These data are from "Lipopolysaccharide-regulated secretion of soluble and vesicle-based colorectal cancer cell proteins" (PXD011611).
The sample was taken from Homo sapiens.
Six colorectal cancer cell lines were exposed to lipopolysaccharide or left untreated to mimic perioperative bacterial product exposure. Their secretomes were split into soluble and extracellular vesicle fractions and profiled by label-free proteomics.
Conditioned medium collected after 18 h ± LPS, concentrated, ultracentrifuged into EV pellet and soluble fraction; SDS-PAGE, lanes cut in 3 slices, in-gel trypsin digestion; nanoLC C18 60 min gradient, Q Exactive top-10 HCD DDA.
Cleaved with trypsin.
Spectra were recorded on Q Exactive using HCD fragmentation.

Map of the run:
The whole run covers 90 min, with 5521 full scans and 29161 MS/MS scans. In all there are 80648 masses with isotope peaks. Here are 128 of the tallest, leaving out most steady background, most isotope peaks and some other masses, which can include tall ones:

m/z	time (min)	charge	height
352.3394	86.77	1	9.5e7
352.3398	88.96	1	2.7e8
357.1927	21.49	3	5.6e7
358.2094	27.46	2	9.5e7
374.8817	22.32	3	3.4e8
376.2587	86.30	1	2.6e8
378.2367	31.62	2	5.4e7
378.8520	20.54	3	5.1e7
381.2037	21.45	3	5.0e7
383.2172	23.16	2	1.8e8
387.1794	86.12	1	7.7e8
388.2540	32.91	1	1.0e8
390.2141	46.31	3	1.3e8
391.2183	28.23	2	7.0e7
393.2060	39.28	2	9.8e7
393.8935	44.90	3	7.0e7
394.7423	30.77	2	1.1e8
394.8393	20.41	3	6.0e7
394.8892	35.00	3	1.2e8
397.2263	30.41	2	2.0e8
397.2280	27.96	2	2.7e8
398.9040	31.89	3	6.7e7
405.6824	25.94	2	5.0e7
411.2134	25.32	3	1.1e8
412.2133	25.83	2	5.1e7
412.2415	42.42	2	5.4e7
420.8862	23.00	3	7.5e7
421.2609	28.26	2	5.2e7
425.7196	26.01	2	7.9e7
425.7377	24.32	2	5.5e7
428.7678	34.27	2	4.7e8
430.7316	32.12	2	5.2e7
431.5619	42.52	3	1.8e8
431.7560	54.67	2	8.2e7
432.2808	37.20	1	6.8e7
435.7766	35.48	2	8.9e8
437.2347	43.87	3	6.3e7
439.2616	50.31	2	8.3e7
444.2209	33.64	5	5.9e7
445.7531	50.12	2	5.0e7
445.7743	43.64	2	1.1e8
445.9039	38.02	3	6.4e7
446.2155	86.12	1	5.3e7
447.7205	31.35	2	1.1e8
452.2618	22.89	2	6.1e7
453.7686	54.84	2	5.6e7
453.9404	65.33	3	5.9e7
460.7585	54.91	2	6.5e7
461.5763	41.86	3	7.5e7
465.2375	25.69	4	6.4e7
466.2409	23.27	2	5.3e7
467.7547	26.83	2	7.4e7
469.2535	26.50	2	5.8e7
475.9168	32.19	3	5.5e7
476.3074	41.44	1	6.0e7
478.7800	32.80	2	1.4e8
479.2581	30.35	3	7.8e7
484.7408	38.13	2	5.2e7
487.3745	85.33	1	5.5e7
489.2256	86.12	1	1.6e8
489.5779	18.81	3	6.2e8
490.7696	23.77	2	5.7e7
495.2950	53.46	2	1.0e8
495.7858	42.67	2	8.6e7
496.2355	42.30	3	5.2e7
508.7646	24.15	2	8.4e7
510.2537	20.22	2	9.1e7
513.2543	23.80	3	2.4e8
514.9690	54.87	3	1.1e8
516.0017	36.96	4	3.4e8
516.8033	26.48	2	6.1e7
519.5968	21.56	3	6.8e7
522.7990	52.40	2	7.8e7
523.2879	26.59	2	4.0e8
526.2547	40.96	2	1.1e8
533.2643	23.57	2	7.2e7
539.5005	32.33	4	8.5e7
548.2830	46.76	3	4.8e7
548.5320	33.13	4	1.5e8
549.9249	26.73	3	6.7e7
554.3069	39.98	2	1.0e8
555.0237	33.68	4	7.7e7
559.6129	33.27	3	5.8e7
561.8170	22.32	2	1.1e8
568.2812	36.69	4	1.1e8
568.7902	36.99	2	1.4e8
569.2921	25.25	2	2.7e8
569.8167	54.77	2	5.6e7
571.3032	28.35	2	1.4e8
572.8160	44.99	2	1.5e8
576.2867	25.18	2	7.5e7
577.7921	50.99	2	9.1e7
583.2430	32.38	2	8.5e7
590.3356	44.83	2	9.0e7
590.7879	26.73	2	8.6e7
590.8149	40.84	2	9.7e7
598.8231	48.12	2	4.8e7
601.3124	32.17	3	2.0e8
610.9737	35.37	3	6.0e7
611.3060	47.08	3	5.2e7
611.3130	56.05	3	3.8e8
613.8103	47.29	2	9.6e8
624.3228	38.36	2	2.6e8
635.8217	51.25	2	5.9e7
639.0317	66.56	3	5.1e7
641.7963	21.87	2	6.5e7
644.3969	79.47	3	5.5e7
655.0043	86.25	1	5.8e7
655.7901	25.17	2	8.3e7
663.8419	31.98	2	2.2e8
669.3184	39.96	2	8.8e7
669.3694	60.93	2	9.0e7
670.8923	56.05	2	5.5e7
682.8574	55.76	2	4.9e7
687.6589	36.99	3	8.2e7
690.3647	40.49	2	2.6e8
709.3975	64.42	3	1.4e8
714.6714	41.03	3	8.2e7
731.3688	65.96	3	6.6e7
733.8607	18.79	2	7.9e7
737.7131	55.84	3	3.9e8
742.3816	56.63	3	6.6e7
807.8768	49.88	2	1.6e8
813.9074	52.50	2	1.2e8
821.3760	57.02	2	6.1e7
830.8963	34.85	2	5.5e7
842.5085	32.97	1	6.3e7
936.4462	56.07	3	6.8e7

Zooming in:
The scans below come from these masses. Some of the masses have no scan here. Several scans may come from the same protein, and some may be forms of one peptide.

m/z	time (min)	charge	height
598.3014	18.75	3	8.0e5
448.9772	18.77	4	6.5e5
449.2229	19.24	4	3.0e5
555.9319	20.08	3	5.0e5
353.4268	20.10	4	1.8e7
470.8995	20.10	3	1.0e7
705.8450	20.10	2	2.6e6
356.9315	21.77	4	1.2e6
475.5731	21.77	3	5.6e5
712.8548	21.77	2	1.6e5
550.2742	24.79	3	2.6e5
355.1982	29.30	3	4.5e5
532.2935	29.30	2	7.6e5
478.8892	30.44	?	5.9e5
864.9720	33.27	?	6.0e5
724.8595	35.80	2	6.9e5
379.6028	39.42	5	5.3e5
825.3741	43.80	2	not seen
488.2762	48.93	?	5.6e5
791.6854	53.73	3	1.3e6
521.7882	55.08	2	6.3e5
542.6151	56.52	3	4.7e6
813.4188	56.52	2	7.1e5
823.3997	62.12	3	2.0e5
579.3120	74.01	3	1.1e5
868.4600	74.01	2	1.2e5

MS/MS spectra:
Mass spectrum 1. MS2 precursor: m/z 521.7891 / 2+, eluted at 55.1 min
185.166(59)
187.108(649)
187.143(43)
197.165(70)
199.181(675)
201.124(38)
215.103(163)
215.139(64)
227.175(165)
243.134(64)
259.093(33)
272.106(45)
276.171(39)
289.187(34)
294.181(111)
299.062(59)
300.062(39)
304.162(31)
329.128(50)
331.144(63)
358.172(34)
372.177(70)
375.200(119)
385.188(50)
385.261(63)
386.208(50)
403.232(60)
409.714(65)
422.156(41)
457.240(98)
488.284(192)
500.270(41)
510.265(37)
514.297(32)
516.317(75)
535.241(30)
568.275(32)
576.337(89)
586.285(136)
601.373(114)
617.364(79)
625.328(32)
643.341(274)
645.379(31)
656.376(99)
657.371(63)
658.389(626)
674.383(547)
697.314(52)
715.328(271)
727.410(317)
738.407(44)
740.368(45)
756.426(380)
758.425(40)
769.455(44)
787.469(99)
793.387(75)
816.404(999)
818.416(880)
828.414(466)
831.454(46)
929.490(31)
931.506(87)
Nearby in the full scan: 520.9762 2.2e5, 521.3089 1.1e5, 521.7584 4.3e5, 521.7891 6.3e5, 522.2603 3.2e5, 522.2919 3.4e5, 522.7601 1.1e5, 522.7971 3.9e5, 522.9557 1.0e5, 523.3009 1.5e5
Assignments: y2 +FK = 294.181, y5 +KFS = 656.376, y6 +C(+57.02) = 816.404, y7 +L = 929.490, b2 +LL = 227.175, b6++ = 375.200, y2-H2O = 276.171, y4-H2O = 510.265, a2 = 199.181
First choice: LLC(+57.02)KFSFK
Estimated probability: 0.90
From: Putative EGF-like and EMI domain-containing protein 1 (EGFEM1P, Q0D2K5)

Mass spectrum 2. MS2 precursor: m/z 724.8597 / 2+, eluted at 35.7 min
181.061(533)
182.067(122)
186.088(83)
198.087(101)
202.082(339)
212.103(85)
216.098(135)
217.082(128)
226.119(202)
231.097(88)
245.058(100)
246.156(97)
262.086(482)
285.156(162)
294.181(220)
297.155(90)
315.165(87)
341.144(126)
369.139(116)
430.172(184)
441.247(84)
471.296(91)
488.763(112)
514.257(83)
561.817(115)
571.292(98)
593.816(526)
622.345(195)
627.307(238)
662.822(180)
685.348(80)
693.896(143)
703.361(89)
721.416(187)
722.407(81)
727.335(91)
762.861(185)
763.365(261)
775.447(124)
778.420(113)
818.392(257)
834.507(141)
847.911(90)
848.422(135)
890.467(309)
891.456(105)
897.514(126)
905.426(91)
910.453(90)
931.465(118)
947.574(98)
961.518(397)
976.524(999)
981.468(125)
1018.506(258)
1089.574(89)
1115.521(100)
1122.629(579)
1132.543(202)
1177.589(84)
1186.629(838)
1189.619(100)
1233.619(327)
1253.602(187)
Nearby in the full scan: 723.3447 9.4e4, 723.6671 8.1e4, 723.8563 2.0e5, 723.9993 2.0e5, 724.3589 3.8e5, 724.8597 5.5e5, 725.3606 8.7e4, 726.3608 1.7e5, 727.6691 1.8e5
Assignments: y7 = 778.420, y9 +PT = 976.524, y9++ = 488.763, y12 +GGE(+14.02) = 1233.619, b2 +SQ = 216.098, b2-H2O = 198.087
First choice: SQGGE(+14.02)PTYNVAVGR
Estimated probability: 0.35
From: Profilin-2 (PFN2, P35080), if the peptide is right

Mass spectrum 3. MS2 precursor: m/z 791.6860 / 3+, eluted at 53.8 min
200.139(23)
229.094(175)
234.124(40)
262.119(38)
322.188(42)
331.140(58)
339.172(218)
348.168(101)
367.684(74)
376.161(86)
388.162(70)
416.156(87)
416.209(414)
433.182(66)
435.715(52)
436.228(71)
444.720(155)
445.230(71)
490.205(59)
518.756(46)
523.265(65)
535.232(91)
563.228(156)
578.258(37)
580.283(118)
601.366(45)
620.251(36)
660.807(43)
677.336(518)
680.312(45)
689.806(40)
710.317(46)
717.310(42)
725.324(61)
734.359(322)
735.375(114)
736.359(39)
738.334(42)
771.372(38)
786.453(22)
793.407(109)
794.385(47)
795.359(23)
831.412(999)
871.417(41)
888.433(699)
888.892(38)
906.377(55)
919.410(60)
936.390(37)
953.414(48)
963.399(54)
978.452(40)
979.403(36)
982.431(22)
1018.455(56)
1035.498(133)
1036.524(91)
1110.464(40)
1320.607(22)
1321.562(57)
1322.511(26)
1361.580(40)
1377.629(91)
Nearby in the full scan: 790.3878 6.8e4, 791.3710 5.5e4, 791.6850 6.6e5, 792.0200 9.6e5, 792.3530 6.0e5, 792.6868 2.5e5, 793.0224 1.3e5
Assignments: y2 +FR = 322.188, y3 +N = 436.228, y4 +S = 523.265, y5 +G = 580.283, y6 +P = 677.336, y6++ = 339.172, y7 +G = 734.359, y7++ = 367.684, y8 +P = 831.412, y8++ = 416.209, y9 +G = 888.433, y9++ = 444.720, y10 +F = 1035.498, y14 = 1320.607, y14++ = 660.807, y15 +G = 1377.629, b3 +GGN = 229.094, b4 +F = 376.161, b5 +G = 433.182, b12 = 1110.464, y9-H2O++ = 435.715, y15-H2O++ = 680.312, y19-NH3++ = 888.892, b5-NH3 = 416.156, b6-NH3 = 563.228, b7-NH3 = 620.251, a4 = 348.168, NF-CO internal = 234.124, NF internal = 262.119
First choice: GGNFGFGDSR(+0.98)GGGGNFGPGPGSNFR
Estimated probability: 0.90
From: Heterogeneous nuclear ribonucleoproteins A2/B1 (HNRNPA2B1, P22626)

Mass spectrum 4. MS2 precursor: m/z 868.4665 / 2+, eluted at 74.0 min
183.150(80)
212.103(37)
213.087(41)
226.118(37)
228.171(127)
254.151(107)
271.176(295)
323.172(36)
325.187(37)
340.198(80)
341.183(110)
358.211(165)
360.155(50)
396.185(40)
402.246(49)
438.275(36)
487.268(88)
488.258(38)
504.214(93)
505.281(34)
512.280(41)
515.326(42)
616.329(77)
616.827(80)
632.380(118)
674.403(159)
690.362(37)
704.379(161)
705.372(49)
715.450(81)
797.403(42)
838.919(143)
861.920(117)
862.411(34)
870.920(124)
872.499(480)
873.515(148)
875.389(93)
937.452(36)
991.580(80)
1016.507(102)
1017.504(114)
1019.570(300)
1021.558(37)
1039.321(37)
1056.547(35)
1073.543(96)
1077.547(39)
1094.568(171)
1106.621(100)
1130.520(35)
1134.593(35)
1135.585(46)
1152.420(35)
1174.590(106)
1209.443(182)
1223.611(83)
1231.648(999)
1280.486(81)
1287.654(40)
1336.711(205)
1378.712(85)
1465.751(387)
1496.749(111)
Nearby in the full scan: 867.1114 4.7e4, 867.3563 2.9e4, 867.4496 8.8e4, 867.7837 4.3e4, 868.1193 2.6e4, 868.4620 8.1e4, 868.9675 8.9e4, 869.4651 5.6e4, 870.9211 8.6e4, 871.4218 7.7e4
Assignments: y6 = 674.403, y8 +PT = 872.499, y9 +F = 1019.570, y10 +D = 1134.593, y11 +P = 1231.648, y11++ = 616.329, y12 +F = 1378.712, y13 +S = 1465.751, b2 +IR(+0.98) = 271.176, b3 +S = 358.211, b4 +F = 505.281, b2-NH3 = 254.151, b3-H2O = 340.198, b3-NH3 = 341.183, b4-H2O = 487.268, b4-NH3 = 488.258, PD internal = 213.087, FPD internal = 360.155, y11++ isotope = 616.827
First choice: IR(+0.98)SFPDFPTPGVVFR
Estimated probability: 0.90
From: Adenine phosphoribosyltransferase (APRT, P07741)

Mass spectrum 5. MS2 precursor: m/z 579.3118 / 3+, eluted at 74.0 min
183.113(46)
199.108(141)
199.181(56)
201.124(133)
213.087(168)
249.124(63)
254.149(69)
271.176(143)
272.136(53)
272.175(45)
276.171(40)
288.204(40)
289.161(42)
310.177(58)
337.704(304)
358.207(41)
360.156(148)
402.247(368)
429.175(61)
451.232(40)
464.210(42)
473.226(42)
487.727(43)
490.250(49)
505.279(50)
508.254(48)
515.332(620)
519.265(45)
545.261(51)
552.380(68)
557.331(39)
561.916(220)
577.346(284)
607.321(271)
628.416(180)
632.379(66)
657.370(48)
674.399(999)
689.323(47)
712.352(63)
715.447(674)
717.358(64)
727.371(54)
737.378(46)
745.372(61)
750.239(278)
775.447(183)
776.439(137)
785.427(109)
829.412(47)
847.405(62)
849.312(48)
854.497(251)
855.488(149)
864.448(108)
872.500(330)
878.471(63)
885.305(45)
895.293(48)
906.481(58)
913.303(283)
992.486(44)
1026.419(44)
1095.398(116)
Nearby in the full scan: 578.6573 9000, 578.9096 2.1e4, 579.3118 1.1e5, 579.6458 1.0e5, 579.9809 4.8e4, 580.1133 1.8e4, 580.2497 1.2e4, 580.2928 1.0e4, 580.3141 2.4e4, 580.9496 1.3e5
The same neutral mass as scan 4, in a different charge state and at about the same time. Recurring here: scan 4's b2, b3, b4, y6 and y8.
Assignments: y5 = 577.346, y6 +P = 674.399, y6++ = 337.704, y7 +T = 775.447, y8 +P = 872.500, b2 +IR(+0.98) = 271.176, b3 +S = 358.207, b4 +F = 505.279, b6 +PD = 717.358, y6-NH3 = 657.370, y8-H2O = 854.497, y11-H2O++ = 607.321, b2-NH3 = 254.149, b7-NH3 = 847.405, FPD internal = 360.156
First choice: IR(+0.98)SFPDFPTPGVVFR
Estimated probability: 0.90
From: Adenine phosphoribosyltransferase (APRT, P07741)

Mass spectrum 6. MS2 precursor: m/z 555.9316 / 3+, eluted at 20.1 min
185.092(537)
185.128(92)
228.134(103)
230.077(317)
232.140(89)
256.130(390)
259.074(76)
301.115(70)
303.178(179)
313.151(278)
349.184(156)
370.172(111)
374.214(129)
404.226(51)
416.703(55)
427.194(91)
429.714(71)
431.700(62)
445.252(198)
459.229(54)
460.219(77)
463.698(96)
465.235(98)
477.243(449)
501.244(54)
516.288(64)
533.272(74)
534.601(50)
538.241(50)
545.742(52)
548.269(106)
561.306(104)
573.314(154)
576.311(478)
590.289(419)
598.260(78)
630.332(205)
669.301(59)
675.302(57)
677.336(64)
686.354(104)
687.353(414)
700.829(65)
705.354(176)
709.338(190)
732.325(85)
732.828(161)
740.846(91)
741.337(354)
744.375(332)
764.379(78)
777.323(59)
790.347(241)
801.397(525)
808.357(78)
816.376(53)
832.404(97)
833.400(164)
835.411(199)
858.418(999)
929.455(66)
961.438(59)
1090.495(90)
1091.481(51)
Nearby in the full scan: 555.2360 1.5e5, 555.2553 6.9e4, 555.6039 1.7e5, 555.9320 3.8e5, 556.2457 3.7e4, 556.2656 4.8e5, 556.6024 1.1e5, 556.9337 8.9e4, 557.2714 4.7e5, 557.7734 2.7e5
Assignments: y3 +SSR = 349.184, y4 +Q = 477.243, y5 +V = 576.311, y6 +E = 705.354, y7 +Q = 833.400, y12++ = 741.337, b2 +AL = 185.128, b6 = 686.354, b8 +M(+15.99)Q = 961.438, b9 +E = 1090.495, b9++ = 545.742, y4-H2O = 459.229, y4-NH3 = 460.219, y6-H2O = 687.353, y7-NH3 = 816.376, y9-H2O = 1091.481, y12-CH4SO++ = 709.338, y12-H2O++ = 732.325, y12-NH3++ = 732.828, prec-CH4SO+++ = 534.601
First choice: ALSRQ(+0.98)EM(+15.99)QEVQSSR
Estimated probability: 0.45
Runners-up: ALSRQEM(+15.99)Q(+0.98)EVQSSR (0.30)
The fragments leave the site open.
From: Heterogeneous nuclear ribonucleoproteins A2/B1 (HNRNPA2B1, P22626), if the peptide is right

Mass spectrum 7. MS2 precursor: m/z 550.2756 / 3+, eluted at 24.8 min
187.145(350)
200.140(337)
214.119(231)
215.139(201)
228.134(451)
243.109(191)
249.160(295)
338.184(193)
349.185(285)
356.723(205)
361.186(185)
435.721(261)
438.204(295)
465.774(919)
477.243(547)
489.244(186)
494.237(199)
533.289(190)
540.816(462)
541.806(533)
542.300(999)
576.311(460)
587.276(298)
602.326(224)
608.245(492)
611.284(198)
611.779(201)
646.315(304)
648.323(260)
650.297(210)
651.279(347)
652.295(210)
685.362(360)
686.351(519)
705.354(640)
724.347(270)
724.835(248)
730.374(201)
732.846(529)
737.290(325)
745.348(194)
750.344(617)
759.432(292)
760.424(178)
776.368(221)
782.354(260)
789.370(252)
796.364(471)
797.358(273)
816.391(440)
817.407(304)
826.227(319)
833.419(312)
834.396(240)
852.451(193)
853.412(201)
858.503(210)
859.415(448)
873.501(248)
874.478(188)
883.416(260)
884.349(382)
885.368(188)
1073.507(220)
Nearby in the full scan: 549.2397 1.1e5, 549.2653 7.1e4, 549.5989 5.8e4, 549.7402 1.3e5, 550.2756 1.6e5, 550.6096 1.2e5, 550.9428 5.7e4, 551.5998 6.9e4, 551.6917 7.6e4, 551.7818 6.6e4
Assignments: y3 +SSR = 349.185, y4 +Q = 477.243, y5 +V = 576.311, y6 +E = 705.354, y7 +Q = 833.419, y10++ +QEM = 611.284, y12++ +SR = 732.846, b6 = 685.362, b7 +M = 816.391, b9 +QE = 1073.507, y12-NH3++ = 724.347
First choice: ALSRQEMQEVQSSR
Estimated probability: 0.99
From: Heterogeneous nuclear ribonucleoproteins A2/B1 (HNRNPA2B1, P22626)

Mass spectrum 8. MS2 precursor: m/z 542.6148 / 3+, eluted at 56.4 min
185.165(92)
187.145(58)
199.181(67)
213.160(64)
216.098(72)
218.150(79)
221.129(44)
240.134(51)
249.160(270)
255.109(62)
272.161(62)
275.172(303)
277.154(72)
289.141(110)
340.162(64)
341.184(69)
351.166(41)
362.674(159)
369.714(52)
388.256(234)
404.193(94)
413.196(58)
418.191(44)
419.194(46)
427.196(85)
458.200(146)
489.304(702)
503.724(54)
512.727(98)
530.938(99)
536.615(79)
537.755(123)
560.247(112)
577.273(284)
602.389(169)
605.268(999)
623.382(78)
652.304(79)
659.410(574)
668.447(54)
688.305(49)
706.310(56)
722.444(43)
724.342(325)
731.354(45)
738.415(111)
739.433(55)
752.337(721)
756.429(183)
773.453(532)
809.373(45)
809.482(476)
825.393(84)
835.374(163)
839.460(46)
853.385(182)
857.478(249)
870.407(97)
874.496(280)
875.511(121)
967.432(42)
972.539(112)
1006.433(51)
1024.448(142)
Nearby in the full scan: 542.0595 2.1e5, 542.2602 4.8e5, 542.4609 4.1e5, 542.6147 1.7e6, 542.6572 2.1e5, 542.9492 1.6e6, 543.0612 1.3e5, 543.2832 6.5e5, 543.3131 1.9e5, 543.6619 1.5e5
Assignments: y2 +AK = 218.150, y3 +G = 275.172, y4 +L = 388.256, y5 +T = 489.304, y6 +L = 602.389, y7 +G = 659.410, y8 +N = 773.453, y9 +T = 874.496, b4 = 458.200, b5 +F = 605.268, b6 +F = 752.337, b7 +T = 853.385, b7++ = 427.196, b8 +N = 967.432, b9 +G = 1024.448, b9++ = 512.727, y8-NH3 = 756.429, y9-NH3 = 857.478, b2-NH3 = 255.109, b7-H2O = 835.374, b7-H2O++ = 418.191, b9-H2O = 1006.433, b9-H2O++ = 503.724, b14-H2O++ = 731.354, a5 = 577.273, a6 = 724.342, a7 = 825.393, prec-H2O+++ = 536.615, TN internal = 216.098, GLT internal = 272.161
First choice: DREGFFTNGLTLGAK
Estimated probability: 0.99
From: Profilin-2 (PFN2, P35080)

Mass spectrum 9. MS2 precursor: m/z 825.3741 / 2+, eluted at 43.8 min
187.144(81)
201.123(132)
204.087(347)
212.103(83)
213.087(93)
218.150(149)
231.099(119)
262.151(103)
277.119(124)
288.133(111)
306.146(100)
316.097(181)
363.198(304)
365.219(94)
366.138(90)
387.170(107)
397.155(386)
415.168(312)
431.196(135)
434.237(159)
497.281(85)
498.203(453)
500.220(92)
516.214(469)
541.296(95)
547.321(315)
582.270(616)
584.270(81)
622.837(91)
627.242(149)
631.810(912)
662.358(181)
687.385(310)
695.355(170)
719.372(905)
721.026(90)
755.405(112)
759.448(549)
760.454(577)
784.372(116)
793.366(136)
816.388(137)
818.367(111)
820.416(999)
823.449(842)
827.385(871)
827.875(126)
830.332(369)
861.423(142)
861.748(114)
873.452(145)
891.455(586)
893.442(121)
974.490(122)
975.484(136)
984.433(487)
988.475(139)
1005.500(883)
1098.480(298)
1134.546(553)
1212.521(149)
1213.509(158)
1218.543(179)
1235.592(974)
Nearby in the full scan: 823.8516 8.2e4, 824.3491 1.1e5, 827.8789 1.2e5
Assignments: y2 +SR = 262.151, y3 +T = 363.198, y4 +A = 434.237, y5 +L = 547.321, y6 +D = 662.358, y7 +G = 719.372, y8 +T = 820.416, y9 +A = 891.455, y10 +N = 1005.500, y11 +E = 1134.546, y12 +T = 1235.592, b3 +C(+39.99)AT = 316.097, b4 +V = 415.168, b5 +T = 516.214, b8 +ENA = 830.332, y9-H2O = 873.452, y10-NH3 = 988.475, b4-H2O = 397.155, b5-H2O = 498.203, b6-H2O = 627.242, a4 = 387.170, TV internal = 201.123, TE-H2O internal = 213.087, TE internal = 231.099
First choice: C(+39.99)ATVTENATGDLATSR
Estimated probability: 0.70
From: Kunitz-type protease inhibitor 2 (SPINT2, O43291), if the peptide is right

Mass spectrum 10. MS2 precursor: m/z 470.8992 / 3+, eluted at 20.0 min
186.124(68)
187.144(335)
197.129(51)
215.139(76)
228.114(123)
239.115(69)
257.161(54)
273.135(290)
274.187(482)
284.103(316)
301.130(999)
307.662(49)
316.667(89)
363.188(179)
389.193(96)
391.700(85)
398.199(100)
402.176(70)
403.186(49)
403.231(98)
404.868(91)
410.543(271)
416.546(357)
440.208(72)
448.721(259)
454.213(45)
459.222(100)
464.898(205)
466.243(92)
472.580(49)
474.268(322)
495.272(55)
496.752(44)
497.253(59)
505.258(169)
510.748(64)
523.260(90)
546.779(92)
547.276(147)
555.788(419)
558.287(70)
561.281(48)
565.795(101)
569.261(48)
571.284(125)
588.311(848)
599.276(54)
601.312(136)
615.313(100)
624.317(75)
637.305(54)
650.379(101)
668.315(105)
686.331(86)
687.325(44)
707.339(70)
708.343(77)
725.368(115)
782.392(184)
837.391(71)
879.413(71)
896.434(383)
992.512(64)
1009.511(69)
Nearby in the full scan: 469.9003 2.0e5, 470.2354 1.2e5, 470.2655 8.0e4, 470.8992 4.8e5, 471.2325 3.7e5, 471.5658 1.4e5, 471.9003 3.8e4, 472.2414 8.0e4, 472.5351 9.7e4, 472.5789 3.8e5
Assignments: y2 +VR = 274.187, y3 +E = 403.231, y4 +A = 474.268, y5 +N = 588.311, y6 +H = 725.368, y6++ = 363.188, y7 +G = 782.392, y7++ = 391.700, y8 +N = 896.434, y8++ = 448.721, y9 +I = 1009.511, y9++ = 505.258, y10++ +T = 555.788, y11++ +H = 624.317, y11+++ = 416.546, b2 +YH = 301.130, b3 +T = 402.176, b6 +ING = 686.331, b10++ = 569.261, y2-NH3 = 257.161, y5-NH3 = 571.284, y6-NH3 = 708.343, y8-NH3 = 879.413, y8-NH3++ = 440.208, y9-NH3++ = 496.752, y10-H2O++ = 546.779, y10-NH3++ = 547.276, y11-H2O++ = 615.313, b4-H2O = 497.253, b6-H2O = 668.315, a2 = 273.135, prec-H2O+++ = 464.898, TI-CO internal = 187.144, TI-H2O internal = 197.129, TI internal = 215.139, HT internal = 239.115, HTIN internal = 466.243
First choice: YHTINGHNAEVR
Estimated probability: 0.99
From: Heterogeneous nuclear ribonucleoproteins A2/B1 (HNRNPA2B1, P22626)

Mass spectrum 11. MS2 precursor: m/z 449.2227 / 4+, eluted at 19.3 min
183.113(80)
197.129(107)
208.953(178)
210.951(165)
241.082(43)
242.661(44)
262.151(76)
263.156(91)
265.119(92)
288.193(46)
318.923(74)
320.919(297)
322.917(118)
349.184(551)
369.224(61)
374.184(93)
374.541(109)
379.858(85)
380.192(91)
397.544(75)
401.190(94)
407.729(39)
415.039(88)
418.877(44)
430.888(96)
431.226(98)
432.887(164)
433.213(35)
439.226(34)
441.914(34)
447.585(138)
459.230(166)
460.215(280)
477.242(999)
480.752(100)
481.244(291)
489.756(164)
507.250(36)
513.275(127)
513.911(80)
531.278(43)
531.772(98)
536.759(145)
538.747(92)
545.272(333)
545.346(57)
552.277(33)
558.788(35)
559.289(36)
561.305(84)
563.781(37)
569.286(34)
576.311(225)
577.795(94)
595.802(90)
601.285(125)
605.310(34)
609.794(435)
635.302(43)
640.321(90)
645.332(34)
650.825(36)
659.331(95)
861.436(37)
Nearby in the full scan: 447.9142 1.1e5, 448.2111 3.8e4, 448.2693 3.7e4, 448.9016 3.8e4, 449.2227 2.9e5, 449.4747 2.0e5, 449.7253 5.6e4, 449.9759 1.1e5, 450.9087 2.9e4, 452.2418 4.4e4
Relative to scan 7, the neutral mass is about 145.06 Da heavier. Recurring here: scan 7's y3, y4 and y5.
Assignments: y2 +SR = 262.151, y3 +S = 349.184, y4 +Q = 477.242, y5 +V = 576.311, b7++ = 407.729, b8++ +M(+15.99) = 481.244, b9++ +Q = 545.272, b10++ +E = 609.794, b11++ +V = 659.331, y4-H2O = 459.230, y4-NH3 = 460.215, y5-NH3 = 559.289, b2-NH3 = 183.113, b9-NH3++ = 536.759, b10-NH3++ = 601.285
First choice: KALSRQ(+0.98)EM(+15.99)QEVQSSR
Estimated probability: 0.70
Runners-up: KALSRQEM(+15.99)Q(+0.98)EVQSSR (0.20)
The fragments leave the site open.
From: Heterogeneous nuclear ribonucleoproteins A2/B1 (HNRNPA2B1, P22626)

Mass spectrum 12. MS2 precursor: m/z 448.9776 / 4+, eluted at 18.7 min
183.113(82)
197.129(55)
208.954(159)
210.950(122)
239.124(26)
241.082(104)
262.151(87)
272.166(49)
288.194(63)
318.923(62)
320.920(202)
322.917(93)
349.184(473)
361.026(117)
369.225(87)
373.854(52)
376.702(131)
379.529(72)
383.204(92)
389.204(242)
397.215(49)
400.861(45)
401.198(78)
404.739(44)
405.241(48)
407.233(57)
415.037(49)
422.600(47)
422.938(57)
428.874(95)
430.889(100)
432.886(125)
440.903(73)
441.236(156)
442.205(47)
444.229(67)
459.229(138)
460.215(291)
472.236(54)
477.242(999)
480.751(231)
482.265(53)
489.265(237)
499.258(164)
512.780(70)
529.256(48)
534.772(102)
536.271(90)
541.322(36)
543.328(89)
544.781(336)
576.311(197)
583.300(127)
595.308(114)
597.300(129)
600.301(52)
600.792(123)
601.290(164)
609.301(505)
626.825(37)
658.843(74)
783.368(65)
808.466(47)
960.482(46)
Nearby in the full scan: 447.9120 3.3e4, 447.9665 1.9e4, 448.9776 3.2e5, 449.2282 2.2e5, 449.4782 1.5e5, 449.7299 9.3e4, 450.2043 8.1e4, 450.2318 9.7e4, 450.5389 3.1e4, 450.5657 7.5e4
Compared with scan 7, the neutral mass is about 144.08 Da heavier. Shared peaks include scan 7's y3, y4 and y5.
Assignments: y2 +SR = 262.151, y3 +S = 349.184, y4 +Q = 477.242, y4++ = 239.124, y5 +V = 576.311, b7++ = 407.233, b8++ +M(+15.99) = 480.751, b9++ +Q = 544.781, b10++ +E = 609.301, y4-H2O = 459.229, y4-NH3 = 460.215, b2-NH3 = 183.113, b8-NH3++ = 472.236, b9-NH3++ = 536.271, b10-H2O++ = 600.301, b10-NH3++ = 600.792, b10-NH3++ isotope = 601.290
First choice: KALSRQEM(+15.99)QEVQSSR
Estimated probability: 0.90
From: Heterogeneous nuclear ribonucleoproteins A2/B1 (HNRNPA2B1, P22626)

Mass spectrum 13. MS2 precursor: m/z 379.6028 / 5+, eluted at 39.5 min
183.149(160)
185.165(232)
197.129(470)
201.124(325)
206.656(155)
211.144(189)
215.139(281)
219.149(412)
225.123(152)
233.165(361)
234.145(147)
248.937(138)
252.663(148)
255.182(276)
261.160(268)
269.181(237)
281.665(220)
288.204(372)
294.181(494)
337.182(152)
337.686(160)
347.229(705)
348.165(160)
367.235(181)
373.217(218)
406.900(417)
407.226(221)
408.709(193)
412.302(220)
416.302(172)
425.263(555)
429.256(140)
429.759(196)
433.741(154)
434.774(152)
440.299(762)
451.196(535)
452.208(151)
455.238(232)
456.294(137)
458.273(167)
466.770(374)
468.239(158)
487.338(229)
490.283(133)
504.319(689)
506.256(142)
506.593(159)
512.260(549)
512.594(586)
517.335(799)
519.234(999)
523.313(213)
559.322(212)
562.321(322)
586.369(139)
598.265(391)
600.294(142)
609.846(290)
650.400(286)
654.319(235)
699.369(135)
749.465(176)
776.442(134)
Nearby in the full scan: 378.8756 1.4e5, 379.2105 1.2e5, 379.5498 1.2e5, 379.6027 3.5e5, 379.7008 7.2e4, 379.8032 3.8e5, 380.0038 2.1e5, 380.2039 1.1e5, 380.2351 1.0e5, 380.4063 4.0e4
Assignments: y2 +LR = 288.204, y3 +H = 425.263, y4 +H = 562.321, y4++ = 281.665, y7++ +TE(+14.02)E = 468.239, y10++ +KED = 654.319, y13+++ +GGI = 512.260, b2 +IF = 261.160, y5-H2O++ = 337.182, y6-H2O++ = 408.709, a2 = 233.165, y13+++ isotope = 512.594
First choice: IFVGGIKEDTE(+14.02)EHHLR
Estimated probability: 0.10
Runners-up: LFVGGIKEDTE(+14.02)EHHLR (0.10); IFVGGIKEDTEE(+14.02)HHLR (0.10)
From: Heterogeneous nuclear ribonucleoproteins A2/B1 (HNRNPA2B1, P22626) (or a close relative), if the peptide is right

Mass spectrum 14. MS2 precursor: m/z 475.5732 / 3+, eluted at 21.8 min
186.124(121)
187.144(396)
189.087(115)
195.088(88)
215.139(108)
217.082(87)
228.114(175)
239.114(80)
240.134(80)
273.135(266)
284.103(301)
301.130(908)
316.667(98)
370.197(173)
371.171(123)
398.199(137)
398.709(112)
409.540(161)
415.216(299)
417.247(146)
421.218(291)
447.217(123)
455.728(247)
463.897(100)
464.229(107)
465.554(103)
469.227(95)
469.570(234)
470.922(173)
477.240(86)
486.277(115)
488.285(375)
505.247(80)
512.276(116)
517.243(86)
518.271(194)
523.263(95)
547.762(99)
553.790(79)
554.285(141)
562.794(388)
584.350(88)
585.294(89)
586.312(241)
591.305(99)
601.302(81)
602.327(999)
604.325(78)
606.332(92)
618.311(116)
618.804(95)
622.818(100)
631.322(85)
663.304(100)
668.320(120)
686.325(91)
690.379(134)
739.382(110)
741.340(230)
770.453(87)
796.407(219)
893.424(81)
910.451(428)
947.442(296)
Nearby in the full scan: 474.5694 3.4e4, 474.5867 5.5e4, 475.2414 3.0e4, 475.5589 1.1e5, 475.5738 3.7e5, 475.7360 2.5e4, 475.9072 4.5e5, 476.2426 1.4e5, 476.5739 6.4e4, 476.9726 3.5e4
Against scan 10, the neutral mass is about 14.02 Da heavier. Shared peaks include scan 10's b2 and b6. Moved by the same mass, divided by the ion's charge: scan 10's y3 to 417.247, y4 to 488.285, y5 to 602.327, y6 to 739.382, y6++ to 370.197.
Assignments: y3 +E(+14.02)VR = 417.247, y4 +A = 488.285, y5 +N = 602.327, y6 +H = 739.382, y6++ = 370.197, y7 +G = 796.407, y7++ = 398.709, y8 +N = 910.451, y8++ = 455.728, y9++ +I = 512.276, y10++ +T = 562.794, y11++ +H = 631.322, y11+++ = 421.218, b2 +YH = 301.130, b6 = 686.325, b8++ +HN = 469.227, y5-NH3 = 585.294, y8-NH3 = 893.424, y8-NH3++ = 447.217, y10-H2O++ = 553.790, y10-NH3++ = 554.285, y11-NH3++ = 622.818, b6-H2O = 668.320, a2 = 273.135, prec-H2O+++ = 469.570, TI-CO internal = 187.144, GH internal = 195.088, TI internal = 215.139, HT internal = 239.114
First choice: YHTINGHNAE(+14.02)VR
Estimated probability: 0.85
From: Heterogeneous nuclear ribonucleoproteins A2/B1 (HNRNPA2B1, P22626)

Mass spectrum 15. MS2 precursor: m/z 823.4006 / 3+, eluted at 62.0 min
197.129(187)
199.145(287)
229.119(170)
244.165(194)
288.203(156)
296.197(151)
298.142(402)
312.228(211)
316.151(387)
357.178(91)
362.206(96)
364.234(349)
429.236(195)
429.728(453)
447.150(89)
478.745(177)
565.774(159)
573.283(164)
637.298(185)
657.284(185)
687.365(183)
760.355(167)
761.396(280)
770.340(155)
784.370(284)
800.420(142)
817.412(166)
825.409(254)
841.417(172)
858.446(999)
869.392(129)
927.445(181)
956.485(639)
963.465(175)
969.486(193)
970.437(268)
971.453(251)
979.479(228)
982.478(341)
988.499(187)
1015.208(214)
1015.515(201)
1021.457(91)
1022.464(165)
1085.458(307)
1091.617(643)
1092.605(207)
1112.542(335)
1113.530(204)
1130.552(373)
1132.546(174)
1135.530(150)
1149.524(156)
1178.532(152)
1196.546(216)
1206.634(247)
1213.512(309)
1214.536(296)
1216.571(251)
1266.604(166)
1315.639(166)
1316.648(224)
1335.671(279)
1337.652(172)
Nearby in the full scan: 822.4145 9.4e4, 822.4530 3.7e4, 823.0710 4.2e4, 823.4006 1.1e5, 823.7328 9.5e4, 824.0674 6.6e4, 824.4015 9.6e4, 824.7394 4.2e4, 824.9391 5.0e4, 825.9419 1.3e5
Assignments: y6 = 761.396, y7 +P = 858.446, y7++ = 429.728, y20++ = 1149.524, b6 = 573.283, b8 +LN = 800.420, b9 +Y = 963.465, y7-NH3 = 841.417, y8-H2O = 969.486, b13-H2O = 1316.648
First choice: LGSSDILNYSGNLM(+15.99)EPPFQNQK
Estimated probability: 0.90
From: Thioredoxin domain-containing protein 9 (TXNDC9, O14530)

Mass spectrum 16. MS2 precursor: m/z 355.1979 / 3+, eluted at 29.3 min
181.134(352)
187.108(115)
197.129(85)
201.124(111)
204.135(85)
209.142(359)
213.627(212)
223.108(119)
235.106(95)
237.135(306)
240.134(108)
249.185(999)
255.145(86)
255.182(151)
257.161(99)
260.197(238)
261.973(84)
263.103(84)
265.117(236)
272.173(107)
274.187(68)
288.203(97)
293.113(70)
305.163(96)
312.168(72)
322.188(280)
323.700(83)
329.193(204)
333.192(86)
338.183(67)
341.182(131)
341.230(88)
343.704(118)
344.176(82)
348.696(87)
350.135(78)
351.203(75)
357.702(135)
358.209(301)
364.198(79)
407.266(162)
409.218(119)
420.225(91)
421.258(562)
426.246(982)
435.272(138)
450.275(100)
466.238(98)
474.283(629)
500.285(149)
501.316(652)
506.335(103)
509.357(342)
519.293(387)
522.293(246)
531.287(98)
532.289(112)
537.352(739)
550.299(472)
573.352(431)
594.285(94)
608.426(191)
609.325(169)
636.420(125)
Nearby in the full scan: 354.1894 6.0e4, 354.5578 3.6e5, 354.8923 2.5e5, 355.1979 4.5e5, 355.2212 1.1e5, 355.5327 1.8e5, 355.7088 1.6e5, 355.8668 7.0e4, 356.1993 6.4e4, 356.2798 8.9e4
Assignments: y2 +LK = 260.197, y3 +F = 407.266, y3++ = 204.135, y4 +D = 522.293, y5 +S = 609.325, y5++ = 305.163, b2 +KQ = 257.161, b3 +T = 358.209, b2-NH3 = 240.134, b3-NH3 = 341.182, prec++ = 532.289
First choice: KQTPSDFLK
Estimated probability: 0.90
From: U6 snRNA-associated Sm-like protein LSm6 (LSM6, P62312)

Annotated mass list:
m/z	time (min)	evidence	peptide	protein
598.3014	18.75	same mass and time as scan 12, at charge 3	KALSRQEM(+15.99)QEVQSSR	HNRNPA2B1
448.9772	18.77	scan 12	KALSRQEM(+15.99)QEVQSSR	HNRNPA2B1
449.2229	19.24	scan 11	KALSRQ(+0.98)EM(+15.99)QEVQSSR (site uncertain)	HNRNPA2B1
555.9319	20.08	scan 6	ALSRQ(+0.98)EM(+15.99)QEVQSSR (only a guess)	HNRNPA2B1, if the peptide is right
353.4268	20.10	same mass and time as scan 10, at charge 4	YHTINGHNAEVR	HNRNPA2B1
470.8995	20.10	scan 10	YHTINGHNAEVR	HNRNPA2B1
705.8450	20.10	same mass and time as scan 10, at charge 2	YHTINGHNAEVR	HNRNPA2B1
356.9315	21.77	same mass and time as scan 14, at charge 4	YHTINGHNAE(+14.02)VR	HNRNPA2B1
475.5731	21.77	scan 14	YHTINGHNAE(+14.02)VR	HNRNPA2B1
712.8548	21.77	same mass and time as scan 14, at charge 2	YHTINGHNAE(+14.02)VR	HNRNPA2B1
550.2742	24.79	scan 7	ALSRQEMQEVQSSR	HNRNPA2B1
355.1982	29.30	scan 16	KQTPSDFLK	LSM6
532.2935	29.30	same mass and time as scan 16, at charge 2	KQTPSDFLK	LSM6
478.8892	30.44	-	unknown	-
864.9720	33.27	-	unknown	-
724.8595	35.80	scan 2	SQGGE(+14.02)PTYNVAVGR (only a guess)	PFN2, if the peptide is right
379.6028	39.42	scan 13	IFVGGIKEDTE(+14.02)EHHLR (only a guess)	HNRNPA2B1 (or a close relative), if the peptide is right
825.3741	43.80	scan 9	C(+39.99)ATVTENATGDLATSR (uncertain)	SPINT2, if the peptide is right
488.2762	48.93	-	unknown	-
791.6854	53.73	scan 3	GGNFGFGDSR(+0.98)GGGGNFGPGPGSNFR	HNRNPA2B1
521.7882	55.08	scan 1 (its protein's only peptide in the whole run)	LLC(+57.02)KFSFK	EGFEM1P (rests on one peptide)
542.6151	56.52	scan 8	DREGFFTNGLTLGAK	PFN2
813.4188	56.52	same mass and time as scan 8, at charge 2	DREGFFTNGLTLGAK	PFN2
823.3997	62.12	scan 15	LGSSDILNYSGNLM(+15.99)EPPFQNQK	TXNDC9
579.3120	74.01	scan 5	IR(+0.98)SFPDFPTPGVVFR	APRT
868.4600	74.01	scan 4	IR(+0.98)SFPDFPTPGVVFR	APRT

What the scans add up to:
- Scans 3, 7, 10, 11, 12 and 14: 4 peptides of Heterogeneous nuclear ribonucleoproteins A2/B1 (HNRNPA2B1, P22626). These scans cover residues 174-200 and 204-228 of its 353 residues. Scans 6 and 13 may belong here too.